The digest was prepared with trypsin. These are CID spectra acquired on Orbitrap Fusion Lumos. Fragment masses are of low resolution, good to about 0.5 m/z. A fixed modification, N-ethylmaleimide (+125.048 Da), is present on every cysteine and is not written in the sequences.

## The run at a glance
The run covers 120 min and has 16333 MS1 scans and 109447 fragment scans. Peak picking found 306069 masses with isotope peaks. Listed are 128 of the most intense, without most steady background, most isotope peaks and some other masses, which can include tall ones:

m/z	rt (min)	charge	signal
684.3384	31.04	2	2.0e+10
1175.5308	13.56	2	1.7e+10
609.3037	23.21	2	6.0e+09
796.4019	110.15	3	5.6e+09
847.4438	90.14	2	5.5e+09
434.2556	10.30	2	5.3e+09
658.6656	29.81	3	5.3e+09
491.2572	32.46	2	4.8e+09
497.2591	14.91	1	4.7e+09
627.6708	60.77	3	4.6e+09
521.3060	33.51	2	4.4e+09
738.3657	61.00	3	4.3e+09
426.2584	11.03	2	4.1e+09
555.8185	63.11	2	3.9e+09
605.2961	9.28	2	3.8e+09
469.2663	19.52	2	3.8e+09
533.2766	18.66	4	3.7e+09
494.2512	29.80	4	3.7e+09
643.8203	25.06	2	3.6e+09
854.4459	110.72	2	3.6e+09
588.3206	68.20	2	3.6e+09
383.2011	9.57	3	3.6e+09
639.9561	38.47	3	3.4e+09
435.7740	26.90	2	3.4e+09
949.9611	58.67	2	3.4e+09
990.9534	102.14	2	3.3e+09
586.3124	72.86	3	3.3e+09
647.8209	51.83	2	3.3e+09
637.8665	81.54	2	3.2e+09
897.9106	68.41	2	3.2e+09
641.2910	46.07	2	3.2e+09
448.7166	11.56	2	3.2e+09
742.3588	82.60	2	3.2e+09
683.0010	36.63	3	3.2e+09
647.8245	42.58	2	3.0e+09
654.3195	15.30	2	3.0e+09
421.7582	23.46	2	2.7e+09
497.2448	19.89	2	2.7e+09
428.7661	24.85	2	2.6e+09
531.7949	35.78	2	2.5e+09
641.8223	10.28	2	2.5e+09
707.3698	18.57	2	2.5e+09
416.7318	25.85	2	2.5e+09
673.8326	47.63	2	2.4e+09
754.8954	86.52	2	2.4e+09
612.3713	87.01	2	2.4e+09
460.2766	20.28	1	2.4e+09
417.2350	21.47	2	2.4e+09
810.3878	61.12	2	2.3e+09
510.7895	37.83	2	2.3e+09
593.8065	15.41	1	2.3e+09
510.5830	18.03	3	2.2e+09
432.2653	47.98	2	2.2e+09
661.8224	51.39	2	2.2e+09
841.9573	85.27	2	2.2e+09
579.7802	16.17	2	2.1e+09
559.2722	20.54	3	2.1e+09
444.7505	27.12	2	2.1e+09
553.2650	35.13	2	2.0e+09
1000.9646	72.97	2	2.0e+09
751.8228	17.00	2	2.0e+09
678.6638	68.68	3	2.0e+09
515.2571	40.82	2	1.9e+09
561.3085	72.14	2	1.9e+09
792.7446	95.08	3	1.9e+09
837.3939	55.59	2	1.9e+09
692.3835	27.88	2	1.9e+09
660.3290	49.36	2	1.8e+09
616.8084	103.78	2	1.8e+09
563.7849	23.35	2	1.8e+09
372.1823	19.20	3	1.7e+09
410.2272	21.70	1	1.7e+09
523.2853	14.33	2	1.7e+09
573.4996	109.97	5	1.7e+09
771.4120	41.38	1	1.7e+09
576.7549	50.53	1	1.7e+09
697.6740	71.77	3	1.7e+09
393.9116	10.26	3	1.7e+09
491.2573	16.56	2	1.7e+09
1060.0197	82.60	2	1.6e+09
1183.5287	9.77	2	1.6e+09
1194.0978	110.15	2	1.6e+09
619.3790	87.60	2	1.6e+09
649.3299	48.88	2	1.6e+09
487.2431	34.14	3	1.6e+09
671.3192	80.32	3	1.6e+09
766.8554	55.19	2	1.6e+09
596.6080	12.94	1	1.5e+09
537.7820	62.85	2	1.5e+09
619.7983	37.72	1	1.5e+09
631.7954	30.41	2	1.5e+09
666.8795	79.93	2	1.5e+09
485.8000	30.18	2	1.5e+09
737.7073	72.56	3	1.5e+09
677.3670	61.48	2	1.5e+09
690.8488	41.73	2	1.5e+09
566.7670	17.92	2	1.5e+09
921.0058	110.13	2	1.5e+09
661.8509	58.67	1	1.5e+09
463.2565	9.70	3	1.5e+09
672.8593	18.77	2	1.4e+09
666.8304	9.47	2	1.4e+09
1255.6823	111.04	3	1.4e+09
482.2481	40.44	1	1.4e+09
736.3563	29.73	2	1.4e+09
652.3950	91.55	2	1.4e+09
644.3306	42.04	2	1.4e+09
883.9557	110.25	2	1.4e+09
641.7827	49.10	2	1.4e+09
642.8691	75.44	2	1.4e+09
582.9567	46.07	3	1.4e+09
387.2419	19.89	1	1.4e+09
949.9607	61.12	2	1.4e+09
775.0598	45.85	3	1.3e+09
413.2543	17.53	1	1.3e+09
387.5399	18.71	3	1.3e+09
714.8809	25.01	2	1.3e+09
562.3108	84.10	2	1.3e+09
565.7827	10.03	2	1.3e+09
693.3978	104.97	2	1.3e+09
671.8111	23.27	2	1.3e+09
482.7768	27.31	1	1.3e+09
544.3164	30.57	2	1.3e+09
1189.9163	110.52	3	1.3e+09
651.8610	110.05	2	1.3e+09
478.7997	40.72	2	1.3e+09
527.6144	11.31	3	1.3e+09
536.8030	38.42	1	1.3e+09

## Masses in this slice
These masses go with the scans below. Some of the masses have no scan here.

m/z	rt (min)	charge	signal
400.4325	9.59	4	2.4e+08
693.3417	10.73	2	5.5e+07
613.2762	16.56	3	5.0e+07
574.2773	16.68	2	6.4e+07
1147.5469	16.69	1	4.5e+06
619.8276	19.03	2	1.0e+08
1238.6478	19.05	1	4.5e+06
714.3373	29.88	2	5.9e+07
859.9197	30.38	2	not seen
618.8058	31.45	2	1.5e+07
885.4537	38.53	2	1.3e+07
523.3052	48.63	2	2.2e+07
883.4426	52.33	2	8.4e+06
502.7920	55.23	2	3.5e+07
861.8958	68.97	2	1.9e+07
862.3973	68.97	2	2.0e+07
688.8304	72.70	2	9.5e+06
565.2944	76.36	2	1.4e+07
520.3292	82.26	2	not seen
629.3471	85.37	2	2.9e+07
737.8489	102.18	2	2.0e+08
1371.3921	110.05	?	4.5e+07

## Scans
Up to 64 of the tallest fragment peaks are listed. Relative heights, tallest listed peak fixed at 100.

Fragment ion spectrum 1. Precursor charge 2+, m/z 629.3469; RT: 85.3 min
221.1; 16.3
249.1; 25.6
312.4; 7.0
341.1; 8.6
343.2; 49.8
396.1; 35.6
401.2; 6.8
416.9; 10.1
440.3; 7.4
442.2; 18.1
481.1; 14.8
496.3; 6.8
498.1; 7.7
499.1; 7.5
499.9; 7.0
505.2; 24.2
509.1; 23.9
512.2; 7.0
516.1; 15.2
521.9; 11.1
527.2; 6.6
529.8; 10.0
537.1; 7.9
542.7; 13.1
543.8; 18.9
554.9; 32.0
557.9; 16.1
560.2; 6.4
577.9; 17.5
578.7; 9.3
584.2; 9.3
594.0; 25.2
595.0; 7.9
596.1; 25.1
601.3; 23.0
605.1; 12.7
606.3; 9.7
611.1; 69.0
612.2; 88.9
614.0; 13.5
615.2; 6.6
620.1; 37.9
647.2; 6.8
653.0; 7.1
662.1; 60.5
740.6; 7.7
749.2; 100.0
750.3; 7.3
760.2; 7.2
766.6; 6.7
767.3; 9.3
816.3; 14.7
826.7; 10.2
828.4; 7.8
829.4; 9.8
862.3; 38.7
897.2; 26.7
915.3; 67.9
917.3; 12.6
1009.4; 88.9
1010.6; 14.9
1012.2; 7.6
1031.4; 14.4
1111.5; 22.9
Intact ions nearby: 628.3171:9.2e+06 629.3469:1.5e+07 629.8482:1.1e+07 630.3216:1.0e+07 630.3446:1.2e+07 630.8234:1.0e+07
Ranked matches:
#1 TFFISGYVPVK: near certain
Ions assigned:
  343.2 y3+
  442.2 y4+
  605.1 y5+
  662.1 y6+
  749.2 y7+
  862.3 y8+
  1009.4 y9+
  505.2 y9++
  249.1 b2+
  396.1 b3+
  509.1 b4+
  596.1 b5+
  653.0 b6+
  816.3 b7+
  915.3 b8+
  1111.5 b10+
  496.3 y9-H2O++
  897.2 b8-H2O+
  221.1 a2+
  481.1 a4+
  620.1 precursor-H2O++
  750.3 y7+ isotope
  1010.6 y9+ isotope

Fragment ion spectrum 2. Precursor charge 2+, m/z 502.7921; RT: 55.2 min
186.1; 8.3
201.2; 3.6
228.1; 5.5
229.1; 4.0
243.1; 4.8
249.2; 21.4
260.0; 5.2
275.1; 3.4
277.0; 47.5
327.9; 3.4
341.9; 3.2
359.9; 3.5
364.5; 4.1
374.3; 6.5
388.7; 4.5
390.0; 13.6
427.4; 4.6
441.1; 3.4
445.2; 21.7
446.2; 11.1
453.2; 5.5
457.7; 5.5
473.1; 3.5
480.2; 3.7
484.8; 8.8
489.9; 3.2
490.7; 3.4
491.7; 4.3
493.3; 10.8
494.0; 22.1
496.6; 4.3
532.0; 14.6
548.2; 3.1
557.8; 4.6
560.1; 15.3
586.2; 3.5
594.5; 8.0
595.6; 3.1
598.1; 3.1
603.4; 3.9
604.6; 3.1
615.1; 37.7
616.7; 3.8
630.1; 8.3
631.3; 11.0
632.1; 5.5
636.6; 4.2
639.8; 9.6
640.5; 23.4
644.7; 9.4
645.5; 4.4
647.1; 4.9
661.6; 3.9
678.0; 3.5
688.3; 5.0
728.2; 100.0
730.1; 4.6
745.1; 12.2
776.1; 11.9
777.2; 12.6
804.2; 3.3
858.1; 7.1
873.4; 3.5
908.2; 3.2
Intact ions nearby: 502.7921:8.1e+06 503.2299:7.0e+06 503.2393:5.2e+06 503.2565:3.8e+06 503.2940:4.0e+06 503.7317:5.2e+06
Ranked matches:
#1 FELGIAVQK: likely
Ions assigned:
  275.1 y2+
  374.3 y3+
  445.2 y4+
  615.1 y6+
  728.2 y7+
  277.0 b2+
  390.0 b3+
  560.1 b5+
  631.3 b6+
  730.1 b7+
  632.1 b6+ isotope

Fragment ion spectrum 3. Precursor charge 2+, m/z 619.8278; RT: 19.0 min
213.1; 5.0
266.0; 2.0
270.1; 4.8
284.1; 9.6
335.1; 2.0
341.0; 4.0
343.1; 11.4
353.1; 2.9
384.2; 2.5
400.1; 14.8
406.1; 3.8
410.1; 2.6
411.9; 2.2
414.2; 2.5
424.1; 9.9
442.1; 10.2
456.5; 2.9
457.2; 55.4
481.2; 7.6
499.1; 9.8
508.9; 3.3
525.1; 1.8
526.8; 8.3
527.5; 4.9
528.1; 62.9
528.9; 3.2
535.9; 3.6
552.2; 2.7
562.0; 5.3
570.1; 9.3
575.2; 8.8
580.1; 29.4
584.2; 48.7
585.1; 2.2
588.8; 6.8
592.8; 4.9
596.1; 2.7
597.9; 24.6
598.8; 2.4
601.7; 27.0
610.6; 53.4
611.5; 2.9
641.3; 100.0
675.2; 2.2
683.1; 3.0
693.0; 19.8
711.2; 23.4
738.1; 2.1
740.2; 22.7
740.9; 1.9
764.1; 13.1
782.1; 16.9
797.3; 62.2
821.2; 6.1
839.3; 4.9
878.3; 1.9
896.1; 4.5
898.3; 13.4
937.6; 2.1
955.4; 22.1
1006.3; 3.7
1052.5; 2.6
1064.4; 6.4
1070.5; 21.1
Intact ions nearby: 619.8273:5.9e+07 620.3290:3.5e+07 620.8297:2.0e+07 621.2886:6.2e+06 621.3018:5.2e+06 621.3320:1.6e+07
Ranked matches:
#1 APDGTGVIAGGPAR: near certain
Ions assigned:
  343.1 y3+
  400.1 y4+
  457.2 y5+
  528.1 y6+
  641.3 y7+
  797.3 y9+
  898.3 y10+
  955.4 y11+
  1070.5 y12+
  584.2 y13++
  284.1 b3+
  341.0 b4+
  442.1 b5+
  499.1 b6+
  711.2 b8+
  839.3 b10+
  1064.4 b13+
  1052.5 y12-H2O+
  526.8 y12-H2O++
  575.2 y13-H2O++
  266.0 b3-H2O+
  424.1 b5-H2O+
  481.2 b6-H2O+
  580.1 b7-H2O+
  821.2 b10-H2O+
  878.3 b11-H2O+
  414.2 a5+
  610.6 precursor-H2O++
  528.9 y6+ isotope

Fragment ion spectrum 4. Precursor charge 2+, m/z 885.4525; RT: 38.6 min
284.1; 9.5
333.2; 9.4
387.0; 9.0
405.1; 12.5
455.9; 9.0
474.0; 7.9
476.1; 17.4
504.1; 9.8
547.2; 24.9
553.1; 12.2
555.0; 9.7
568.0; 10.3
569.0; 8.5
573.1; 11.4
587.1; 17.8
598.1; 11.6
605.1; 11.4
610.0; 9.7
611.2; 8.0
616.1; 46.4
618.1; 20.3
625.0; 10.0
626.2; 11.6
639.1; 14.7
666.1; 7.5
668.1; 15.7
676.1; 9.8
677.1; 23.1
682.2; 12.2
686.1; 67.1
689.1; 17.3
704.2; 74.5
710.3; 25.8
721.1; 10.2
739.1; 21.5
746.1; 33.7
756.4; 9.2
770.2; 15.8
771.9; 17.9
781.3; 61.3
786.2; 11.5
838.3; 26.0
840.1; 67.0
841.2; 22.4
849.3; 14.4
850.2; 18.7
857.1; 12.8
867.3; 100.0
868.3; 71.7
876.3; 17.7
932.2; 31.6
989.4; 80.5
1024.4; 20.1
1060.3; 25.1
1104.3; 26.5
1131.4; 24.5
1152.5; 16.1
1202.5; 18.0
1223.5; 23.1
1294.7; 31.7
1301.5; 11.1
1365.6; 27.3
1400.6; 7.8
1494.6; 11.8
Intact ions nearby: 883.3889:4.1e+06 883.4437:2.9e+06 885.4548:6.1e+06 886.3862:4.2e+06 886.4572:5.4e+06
Ranked matches:
#1 AAAGVVVAAAGGEGAAAAEEK: near certain
Ions assigned:
  405.1 y3+
  476.1 y4+
  547.2 y5+
  618.1 y6+
  689.1 y7+
  746.1 y8+
  932.2 y10+
  989.4 y11+
  1060.3 y12+
  1131.4 y13+
  1202.5 y14+
  1301.5 y15+
  1400.6 y16+
  639.1 b8+
  710.3 b9+
  781.3 b10+
  838.3 b11+
  1024.4 b13+
  1152.5 b15+
  1223.5 b16+
  1294.7 b17+
  1365.6 b18+
  1494.6 b19+
  387.0 y3-H2O+
  682.2 a9+
  876.3 precursor-H2O++

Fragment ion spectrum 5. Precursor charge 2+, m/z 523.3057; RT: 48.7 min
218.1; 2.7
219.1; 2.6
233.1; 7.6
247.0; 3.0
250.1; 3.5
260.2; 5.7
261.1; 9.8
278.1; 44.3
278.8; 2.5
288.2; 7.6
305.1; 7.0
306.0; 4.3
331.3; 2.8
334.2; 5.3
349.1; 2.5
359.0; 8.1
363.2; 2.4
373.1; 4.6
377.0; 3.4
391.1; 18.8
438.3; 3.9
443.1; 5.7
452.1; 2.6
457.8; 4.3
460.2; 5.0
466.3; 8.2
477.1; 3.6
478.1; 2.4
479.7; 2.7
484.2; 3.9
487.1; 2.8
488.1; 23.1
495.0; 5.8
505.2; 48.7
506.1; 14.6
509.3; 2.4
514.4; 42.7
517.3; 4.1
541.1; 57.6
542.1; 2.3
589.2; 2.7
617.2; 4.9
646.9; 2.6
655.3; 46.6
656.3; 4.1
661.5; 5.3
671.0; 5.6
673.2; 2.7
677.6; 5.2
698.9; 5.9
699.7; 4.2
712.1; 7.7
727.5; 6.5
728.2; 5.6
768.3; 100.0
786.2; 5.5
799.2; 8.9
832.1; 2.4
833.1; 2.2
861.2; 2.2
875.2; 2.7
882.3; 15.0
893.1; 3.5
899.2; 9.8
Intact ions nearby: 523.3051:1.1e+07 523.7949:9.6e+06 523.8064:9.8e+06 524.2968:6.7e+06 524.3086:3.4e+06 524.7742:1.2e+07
Ranked matches:
#1 YNLNPALIK: near certain
Ions assigned:
  541.1 y5+
  655.3 y6+
  768.3 y7+
  278.1 b2+
  391.1 b3+
  505.2 b4+
  673.2 b6+
  786.2 b7+
  899.2 b8+
  261.1 b2-NH3+
  487.1 b4-H2O+
  488.1 b4-NH3+
  250.1 a2+
  363.2 a3+
  882.3 y8+ or b8-NH3+
  514.4 precursor-H2O++
  506.1 b4+ isotope
  542.1 y5+ isotope

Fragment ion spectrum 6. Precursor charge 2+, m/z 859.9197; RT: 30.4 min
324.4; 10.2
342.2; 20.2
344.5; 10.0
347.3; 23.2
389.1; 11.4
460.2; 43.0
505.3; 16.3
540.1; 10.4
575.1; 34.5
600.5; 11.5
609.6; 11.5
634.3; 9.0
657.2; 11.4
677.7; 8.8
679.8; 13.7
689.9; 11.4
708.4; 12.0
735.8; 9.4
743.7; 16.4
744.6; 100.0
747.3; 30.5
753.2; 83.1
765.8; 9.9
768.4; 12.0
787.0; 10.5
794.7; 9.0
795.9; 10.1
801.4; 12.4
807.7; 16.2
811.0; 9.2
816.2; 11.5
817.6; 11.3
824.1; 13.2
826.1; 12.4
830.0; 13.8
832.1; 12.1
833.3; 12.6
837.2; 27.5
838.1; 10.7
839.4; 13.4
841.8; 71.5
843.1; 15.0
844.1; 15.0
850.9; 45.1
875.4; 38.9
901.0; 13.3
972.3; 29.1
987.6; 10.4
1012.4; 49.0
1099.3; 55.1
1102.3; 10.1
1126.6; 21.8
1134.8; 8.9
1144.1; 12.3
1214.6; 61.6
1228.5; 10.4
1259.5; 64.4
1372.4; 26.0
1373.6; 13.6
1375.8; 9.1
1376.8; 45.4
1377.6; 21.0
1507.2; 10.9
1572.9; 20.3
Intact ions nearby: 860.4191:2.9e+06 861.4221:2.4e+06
Ranked matches:
#1 NVQYDSHGATADISLK: near certain
Ions assigned:
  347.3 y3+
  460.2 y4+
  575.1 y5+
  747.3 y7+
  875.4 y9+
  1012.4 y10+
  1099.3 y11+
  1214.6 y12+
  753.2 y14++
  342.2 b3+
  505.3 b4+
  844.1 b7+
  972.3 b9+
  1259.5 b12+
  1372.4 b13+
  787.0 b15++
  801.4 y8-NH3+
  1126.6 b11-H2O+
  816.2 a7+
  850.9 precursor-H2O++
  1373.6 b13+ isotope

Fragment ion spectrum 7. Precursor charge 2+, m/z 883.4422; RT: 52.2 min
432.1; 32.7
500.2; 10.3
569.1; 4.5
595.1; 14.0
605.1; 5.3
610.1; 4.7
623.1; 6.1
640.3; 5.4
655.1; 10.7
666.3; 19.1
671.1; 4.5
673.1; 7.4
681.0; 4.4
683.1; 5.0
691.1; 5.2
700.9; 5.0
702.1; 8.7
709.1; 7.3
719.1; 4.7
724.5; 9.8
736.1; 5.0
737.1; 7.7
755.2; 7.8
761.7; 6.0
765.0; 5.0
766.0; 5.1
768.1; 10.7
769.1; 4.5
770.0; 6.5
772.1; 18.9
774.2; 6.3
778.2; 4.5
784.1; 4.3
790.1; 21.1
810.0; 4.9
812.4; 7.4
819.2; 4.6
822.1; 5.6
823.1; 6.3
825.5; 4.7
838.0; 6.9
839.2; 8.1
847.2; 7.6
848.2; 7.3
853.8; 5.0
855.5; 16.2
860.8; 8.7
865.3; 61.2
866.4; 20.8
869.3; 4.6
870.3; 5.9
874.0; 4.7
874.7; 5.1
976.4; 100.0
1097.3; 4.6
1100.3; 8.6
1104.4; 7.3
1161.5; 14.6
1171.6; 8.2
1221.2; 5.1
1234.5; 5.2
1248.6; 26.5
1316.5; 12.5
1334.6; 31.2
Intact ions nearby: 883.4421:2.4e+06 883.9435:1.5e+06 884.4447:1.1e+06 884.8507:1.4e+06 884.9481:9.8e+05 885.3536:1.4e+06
Ranked matches:
#1 SMVSISGQPGGVAYPTSK: near certain
Ions assigned:
  432.1 y4+
  595.1 y5+
  666.3 y6+
  976.4 y10+
  1104.4 y11+
  1161.5 y12+
  1248.6 y13+
  605.1 b6+
  790.1 b8+
  1100.3 b12+
  1171.6 b13+
  1334.6 b14+
  500.2 b5-H2O+
  869.3 b9-H2O+
  870.3 b9-NH3+
  1316.5 b14-H2O+

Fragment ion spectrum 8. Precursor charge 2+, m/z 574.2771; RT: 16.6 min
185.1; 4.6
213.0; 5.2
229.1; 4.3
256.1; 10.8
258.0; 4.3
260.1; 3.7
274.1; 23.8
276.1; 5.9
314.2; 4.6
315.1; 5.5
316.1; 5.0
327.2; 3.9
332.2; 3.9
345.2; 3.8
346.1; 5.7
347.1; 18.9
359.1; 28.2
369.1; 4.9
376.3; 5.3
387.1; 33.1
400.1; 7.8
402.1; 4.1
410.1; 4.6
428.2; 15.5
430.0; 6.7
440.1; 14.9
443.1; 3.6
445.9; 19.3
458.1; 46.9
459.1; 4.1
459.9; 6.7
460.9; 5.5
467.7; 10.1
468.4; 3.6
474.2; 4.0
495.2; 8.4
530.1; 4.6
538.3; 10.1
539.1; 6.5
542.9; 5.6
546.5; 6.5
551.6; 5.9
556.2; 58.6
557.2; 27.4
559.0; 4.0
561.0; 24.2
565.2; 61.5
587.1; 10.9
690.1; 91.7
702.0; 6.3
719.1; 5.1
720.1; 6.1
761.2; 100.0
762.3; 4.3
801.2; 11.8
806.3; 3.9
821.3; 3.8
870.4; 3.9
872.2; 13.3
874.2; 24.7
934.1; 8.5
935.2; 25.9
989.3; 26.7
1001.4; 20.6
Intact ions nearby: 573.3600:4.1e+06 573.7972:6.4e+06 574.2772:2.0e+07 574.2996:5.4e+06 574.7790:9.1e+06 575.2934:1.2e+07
Ranked matches:
#1 ASDLAEDVAEK: near certain
Ions assigned:
  276.1 y2+
  347.1 y3+
  445.9 y4+
  561.0 y5+
  690.1 y6+
  761.2 y7+
  874.2 y8+
  989.3 y9+
  495.2 y9++
  274.1 b3+
  387.1 b4+
  458.1 b5+
  587.1 b6+
  702.0 b7+
  801.2 b8+
  872.2 b9+
  1001.4 b10+
  258.0 y2-H2O+
  428.2 y4-H2O+
  256.1 b3-H2O+
  369.1 b4-H2O+
  440.1 b5-H2O+
  359.1 a4+
  430.0 a5+
  565.2 precursor-H2O++
  459.1 b5+ isotope
  762.3 y7+ isotope

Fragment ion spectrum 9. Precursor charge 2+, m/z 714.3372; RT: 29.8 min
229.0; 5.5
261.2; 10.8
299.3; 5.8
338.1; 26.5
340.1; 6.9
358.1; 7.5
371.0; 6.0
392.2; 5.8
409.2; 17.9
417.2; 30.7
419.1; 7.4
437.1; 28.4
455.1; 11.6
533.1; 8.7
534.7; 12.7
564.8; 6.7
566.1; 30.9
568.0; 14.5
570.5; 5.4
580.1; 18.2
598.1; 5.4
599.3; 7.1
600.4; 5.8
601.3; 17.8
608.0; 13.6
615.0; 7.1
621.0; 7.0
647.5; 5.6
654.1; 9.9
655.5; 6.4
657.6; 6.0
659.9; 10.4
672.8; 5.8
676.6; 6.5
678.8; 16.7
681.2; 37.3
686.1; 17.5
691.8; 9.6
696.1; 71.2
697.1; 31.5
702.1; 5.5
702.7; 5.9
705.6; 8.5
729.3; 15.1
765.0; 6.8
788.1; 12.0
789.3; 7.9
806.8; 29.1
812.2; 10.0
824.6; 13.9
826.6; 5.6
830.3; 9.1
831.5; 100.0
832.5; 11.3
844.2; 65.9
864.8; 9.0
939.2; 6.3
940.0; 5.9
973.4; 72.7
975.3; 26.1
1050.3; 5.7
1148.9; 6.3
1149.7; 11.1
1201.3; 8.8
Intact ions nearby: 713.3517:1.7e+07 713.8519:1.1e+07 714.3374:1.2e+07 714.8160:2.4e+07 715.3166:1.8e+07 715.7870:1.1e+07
Ranked matches:
#1 EPEVEYTYGVNK: near certain
Ions assigned:
  261.2 y2+
  417.2 y4+
  580.1 y5+
  681.2 y6+
  844.2 y7+
  973.4 y8+
  601.3 y10++
  455.1 b4+
  338.1 b3-H2O+
  437.1 b4-H2O+
  566.1 b5-H2O+
  729.3 b6-H2O+
  830.3 b7-H2O+
  1050.3 b9-H2O+

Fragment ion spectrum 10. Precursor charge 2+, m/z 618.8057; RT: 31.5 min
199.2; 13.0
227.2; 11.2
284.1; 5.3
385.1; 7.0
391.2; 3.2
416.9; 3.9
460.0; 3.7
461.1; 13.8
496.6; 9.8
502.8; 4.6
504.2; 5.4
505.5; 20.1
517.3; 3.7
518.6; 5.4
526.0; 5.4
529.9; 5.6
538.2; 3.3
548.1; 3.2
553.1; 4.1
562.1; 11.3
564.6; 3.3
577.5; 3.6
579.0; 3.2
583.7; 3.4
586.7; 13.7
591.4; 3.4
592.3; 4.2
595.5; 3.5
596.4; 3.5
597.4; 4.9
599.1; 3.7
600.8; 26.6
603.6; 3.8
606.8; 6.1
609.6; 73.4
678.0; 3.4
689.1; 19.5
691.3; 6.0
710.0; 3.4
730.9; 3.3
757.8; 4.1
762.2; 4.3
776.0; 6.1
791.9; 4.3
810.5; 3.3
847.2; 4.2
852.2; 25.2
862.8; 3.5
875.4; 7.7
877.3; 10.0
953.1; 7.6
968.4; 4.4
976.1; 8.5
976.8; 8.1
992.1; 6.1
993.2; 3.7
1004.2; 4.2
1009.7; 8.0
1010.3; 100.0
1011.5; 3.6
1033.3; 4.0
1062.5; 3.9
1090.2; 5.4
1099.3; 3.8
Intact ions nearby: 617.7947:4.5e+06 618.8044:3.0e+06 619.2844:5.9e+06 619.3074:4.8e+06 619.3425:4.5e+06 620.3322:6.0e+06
Ranked matches:
#1 LIGTYCGTQR: near certain
Ions assigned:
  461.1 y4+
  689.1 y5+
  852.2 y6+
  1010.3 y8+
  505.5 y8++
  562.1 y9++
  227.2 b2+
  284.1 b3+
  385.1 b4+
  1062.5 b9+
  496.6 y8-H2O++
  199.2 a2+
  609.6 precursor-H2O++

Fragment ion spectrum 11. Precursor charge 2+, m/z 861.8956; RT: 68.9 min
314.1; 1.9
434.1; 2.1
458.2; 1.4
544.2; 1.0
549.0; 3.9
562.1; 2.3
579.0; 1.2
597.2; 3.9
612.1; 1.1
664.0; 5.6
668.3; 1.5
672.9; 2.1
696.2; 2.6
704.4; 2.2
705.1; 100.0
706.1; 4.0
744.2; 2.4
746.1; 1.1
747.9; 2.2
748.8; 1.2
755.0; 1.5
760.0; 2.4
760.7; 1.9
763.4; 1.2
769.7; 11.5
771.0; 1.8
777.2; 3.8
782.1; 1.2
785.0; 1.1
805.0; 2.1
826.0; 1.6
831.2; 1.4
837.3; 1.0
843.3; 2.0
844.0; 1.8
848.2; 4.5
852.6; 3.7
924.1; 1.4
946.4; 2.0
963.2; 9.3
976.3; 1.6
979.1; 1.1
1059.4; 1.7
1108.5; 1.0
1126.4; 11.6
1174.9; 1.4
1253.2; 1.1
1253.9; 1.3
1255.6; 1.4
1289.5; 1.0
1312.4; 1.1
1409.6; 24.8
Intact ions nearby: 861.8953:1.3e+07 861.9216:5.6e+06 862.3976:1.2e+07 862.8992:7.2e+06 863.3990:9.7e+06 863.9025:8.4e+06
Ranked matches:
#1 LAEPGEYDALDDTWK: near certain
Ions assigned:
  434.1 y3+
  549.0 y4+
  664.0 y5+
  777.2 y6+
  848.2 y7+
  963.2 y8+
  1126.4 y9+
  1409.6 y12+
  705.1 y12++
  769.7 y13++
  597.2 b6+
  696.2 y12-H2O++
  852.6 precursor-H2O++

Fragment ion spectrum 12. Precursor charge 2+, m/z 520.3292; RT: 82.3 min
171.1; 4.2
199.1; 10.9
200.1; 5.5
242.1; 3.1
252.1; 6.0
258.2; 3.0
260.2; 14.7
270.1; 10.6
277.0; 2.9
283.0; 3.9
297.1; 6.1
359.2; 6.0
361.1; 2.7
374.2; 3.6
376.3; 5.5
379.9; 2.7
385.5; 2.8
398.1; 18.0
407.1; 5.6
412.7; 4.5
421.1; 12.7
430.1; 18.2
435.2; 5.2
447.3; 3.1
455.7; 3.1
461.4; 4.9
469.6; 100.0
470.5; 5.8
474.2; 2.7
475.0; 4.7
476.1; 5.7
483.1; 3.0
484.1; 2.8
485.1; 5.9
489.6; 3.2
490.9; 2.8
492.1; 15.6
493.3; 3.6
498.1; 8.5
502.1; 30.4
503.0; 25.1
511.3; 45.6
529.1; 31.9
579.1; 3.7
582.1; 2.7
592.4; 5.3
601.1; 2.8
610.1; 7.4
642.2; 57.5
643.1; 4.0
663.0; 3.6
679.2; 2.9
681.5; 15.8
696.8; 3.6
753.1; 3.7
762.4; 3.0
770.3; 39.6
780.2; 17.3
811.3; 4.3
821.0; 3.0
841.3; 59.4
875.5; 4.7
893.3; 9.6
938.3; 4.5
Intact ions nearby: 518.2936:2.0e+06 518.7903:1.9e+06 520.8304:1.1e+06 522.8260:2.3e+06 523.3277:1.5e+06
Ranked matches:
#1 TPAQIVAVLK: near certain
Ions assigned:
  260.2 y2+
  359.2 y3+
  430.1 y4+
  529.1 y5+
  642.2 y6+
  770.3 y7+
  841.3 y8+
  421.1 y8++
  938.3 y9+
  469.6 y9++
  199.1 b2+
  270.1 b3+
  398.1 b4+
  610.1 b6+
  780.2 b8+
  893.3 b9+
  252.1 b3-H2O+
  379.9 b4-H2O+
  762.4 b8-H2O+
  875.5 b9-H2O+
  171.1 a2+
  511.3 precursor-H2O++
  643.1 y6+ isotope

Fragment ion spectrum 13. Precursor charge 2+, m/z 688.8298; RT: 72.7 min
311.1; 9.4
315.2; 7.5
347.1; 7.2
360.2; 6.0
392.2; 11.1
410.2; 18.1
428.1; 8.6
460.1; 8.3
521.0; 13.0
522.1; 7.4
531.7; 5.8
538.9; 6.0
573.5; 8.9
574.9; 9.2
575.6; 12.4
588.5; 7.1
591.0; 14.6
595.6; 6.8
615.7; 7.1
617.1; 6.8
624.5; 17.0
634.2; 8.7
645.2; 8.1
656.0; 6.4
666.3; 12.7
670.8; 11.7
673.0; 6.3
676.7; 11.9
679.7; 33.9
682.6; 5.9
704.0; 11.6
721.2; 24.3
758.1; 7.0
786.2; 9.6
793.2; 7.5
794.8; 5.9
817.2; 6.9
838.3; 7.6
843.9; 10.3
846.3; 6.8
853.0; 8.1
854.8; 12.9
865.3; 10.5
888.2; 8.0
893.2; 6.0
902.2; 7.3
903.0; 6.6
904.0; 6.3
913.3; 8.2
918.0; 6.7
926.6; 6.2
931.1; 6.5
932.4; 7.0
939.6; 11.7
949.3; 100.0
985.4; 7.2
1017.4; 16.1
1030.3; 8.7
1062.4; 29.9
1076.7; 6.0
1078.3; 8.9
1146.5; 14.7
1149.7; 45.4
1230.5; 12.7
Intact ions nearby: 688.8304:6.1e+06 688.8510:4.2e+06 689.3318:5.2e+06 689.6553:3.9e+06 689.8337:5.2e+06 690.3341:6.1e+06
Ranked matches:
#1 AGVSICSLENMK: near certain
Ions assigned:
  392.2 y3+
  521.0 y4+
  634.2 y5+
  721.2 y6+
  949.3 y7+
  1062.4 y8+
  531.7 y8++
  1149.7 y9+
  315.2 b4+
  428.1 b5+
  985.4 b9+
  1230.5 b11+
  617.1 y5-NH3+
  932.4 y7-NH3+
  410.2 b5-H2O+
  838.3 b8-H2O+
  679.7 precursor-H2O++

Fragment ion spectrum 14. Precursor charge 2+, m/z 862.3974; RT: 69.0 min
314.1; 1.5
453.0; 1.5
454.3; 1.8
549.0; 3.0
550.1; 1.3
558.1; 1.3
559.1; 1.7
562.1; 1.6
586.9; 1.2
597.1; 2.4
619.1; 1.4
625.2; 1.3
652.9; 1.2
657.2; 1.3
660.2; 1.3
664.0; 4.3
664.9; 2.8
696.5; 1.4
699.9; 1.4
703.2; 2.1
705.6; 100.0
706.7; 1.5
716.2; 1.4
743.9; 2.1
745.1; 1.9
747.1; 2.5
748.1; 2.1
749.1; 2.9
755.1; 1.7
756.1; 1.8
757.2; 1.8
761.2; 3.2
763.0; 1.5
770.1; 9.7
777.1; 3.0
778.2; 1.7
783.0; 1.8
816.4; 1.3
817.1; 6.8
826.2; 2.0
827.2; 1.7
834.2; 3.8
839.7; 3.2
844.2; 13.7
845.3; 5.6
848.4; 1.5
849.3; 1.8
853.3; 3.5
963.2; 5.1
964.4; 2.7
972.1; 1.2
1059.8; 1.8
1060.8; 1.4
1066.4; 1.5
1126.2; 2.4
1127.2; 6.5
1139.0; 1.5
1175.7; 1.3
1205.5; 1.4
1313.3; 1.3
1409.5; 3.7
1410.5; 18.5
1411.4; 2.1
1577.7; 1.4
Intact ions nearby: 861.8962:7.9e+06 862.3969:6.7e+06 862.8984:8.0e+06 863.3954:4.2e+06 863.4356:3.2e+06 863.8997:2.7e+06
Ranked matches:
#1 LAEPGEYDALDDTWK with an M+1 precursor: near certain
Ions assigned:
  549.0 y4+
  664.0 y5+
  777.1 y6+
  963.2 y8+
  1126.2 y9+
  1409.5 y12+
  705.6 y12++
  770.1 y13++
  597.1 b6+
  550.1 y4+ isotope
  778.2 y6+ isotope
  964.4 y8+ isotope

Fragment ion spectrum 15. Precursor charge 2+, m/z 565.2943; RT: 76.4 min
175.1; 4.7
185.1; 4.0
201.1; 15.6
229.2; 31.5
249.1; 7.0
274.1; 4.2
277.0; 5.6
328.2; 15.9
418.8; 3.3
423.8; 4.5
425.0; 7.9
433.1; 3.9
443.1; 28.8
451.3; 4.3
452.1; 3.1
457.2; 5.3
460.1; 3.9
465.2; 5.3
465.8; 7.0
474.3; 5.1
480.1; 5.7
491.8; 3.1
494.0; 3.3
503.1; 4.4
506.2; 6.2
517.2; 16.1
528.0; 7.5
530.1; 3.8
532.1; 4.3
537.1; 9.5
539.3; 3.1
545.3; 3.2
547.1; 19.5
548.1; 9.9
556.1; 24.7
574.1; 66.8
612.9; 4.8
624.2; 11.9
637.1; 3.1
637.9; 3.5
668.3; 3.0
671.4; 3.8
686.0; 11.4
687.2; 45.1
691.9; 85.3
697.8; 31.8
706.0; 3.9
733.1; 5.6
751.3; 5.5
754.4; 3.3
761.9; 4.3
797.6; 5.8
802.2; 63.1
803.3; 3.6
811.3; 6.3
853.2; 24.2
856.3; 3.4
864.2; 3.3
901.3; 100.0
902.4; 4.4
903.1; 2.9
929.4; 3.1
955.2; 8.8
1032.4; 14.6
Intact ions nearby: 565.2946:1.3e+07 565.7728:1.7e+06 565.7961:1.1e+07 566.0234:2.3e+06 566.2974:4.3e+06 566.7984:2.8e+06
Ranked matches:
#1 TLLDMIMHR: likely
Ions assigned:
  687.2 y5+
  802.2 y6+
  328.2 b3+
  574.1 b5+
  955.2 b8+
  443.1 y3+ or b4+
  803.3 y6+ isotope

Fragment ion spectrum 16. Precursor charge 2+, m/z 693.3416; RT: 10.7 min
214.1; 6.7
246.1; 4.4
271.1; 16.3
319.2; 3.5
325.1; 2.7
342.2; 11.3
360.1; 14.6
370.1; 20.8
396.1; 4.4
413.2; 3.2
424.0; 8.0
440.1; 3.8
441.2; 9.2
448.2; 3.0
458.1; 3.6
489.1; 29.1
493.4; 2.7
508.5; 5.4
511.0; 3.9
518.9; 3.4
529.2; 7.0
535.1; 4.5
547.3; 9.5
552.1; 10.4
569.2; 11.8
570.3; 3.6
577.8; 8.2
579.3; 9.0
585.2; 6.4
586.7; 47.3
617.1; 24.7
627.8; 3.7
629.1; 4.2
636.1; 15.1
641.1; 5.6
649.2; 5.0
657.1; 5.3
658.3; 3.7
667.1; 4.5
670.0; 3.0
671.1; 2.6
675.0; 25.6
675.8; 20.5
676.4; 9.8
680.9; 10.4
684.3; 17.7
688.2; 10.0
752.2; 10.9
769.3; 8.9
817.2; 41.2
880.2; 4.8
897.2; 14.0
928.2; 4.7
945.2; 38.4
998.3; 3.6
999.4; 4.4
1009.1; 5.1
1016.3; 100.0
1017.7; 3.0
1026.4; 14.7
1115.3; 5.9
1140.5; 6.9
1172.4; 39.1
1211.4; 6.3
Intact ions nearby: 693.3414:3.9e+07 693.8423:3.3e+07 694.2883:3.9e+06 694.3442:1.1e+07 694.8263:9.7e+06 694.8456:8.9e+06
Ranked matches:
#1 NVGVAQEAQENAR: near certain
Ions assigned:
  246.1 y2+
  360.1 y3+
  489.1 y4+
  617.1 y5+
  688.2 y6+
  817.2 y7+
  945.2 y8+
  1016.3 y9+
  1172.4 y11+
  586.7 y11++
  636.1 y12++
  214.1 b2+
  271.1 b3+
  370.1 b4+
  441.2 b5+
  569.2 b6+
  769.3 b8+
  897.2 b9+
  1026.4 b10+
  1140.5 b11+
  1211.4 b12+
  999.4 y9-NH3+
  577.8 y11-H2O++
  424.0 b5-NH3+
  752.2 b8-NH3+
  413.2 a5+
  342.2 a4+ or y3-H2O+
  684.3 precursor-H2O++
  570.3 b6+ isotope

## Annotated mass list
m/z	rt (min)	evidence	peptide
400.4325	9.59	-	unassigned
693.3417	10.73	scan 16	NVGVAQEAQENAR
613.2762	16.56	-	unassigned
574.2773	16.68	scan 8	ASDLAEDVAEK
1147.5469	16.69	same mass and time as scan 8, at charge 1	ASDLAEDVAEK
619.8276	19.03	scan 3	APDGTGVIAGGPAR
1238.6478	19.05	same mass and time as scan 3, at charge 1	APDGTGVIAGGPAR
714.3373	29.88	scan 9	EPEVEYTYGVNK
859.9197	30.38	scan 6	NVQYDSHGATADISLK
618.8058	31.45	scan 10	LIGTYCGTQR
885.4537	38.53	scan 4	AAAGVVVAAAGGEGAAAAEEK
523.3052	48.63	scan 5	YNLNPALIK
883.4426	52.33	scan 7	SMVSISGQPGGVAYPTSK
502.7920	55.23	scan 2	FELGIAVQK (uncertain)
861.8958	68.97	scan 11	LAEPGEYDALDDTWK
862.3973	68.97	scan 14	LAEPGEYDALDDTWK with an M+1 precursor
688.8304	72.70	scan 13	AGVSICSLENMK
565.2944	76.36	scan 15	TLLDMIMHR (uncertain)
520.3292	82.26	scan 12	TPAQIVAVLK
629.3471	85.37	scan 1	TFFISGYVPVK
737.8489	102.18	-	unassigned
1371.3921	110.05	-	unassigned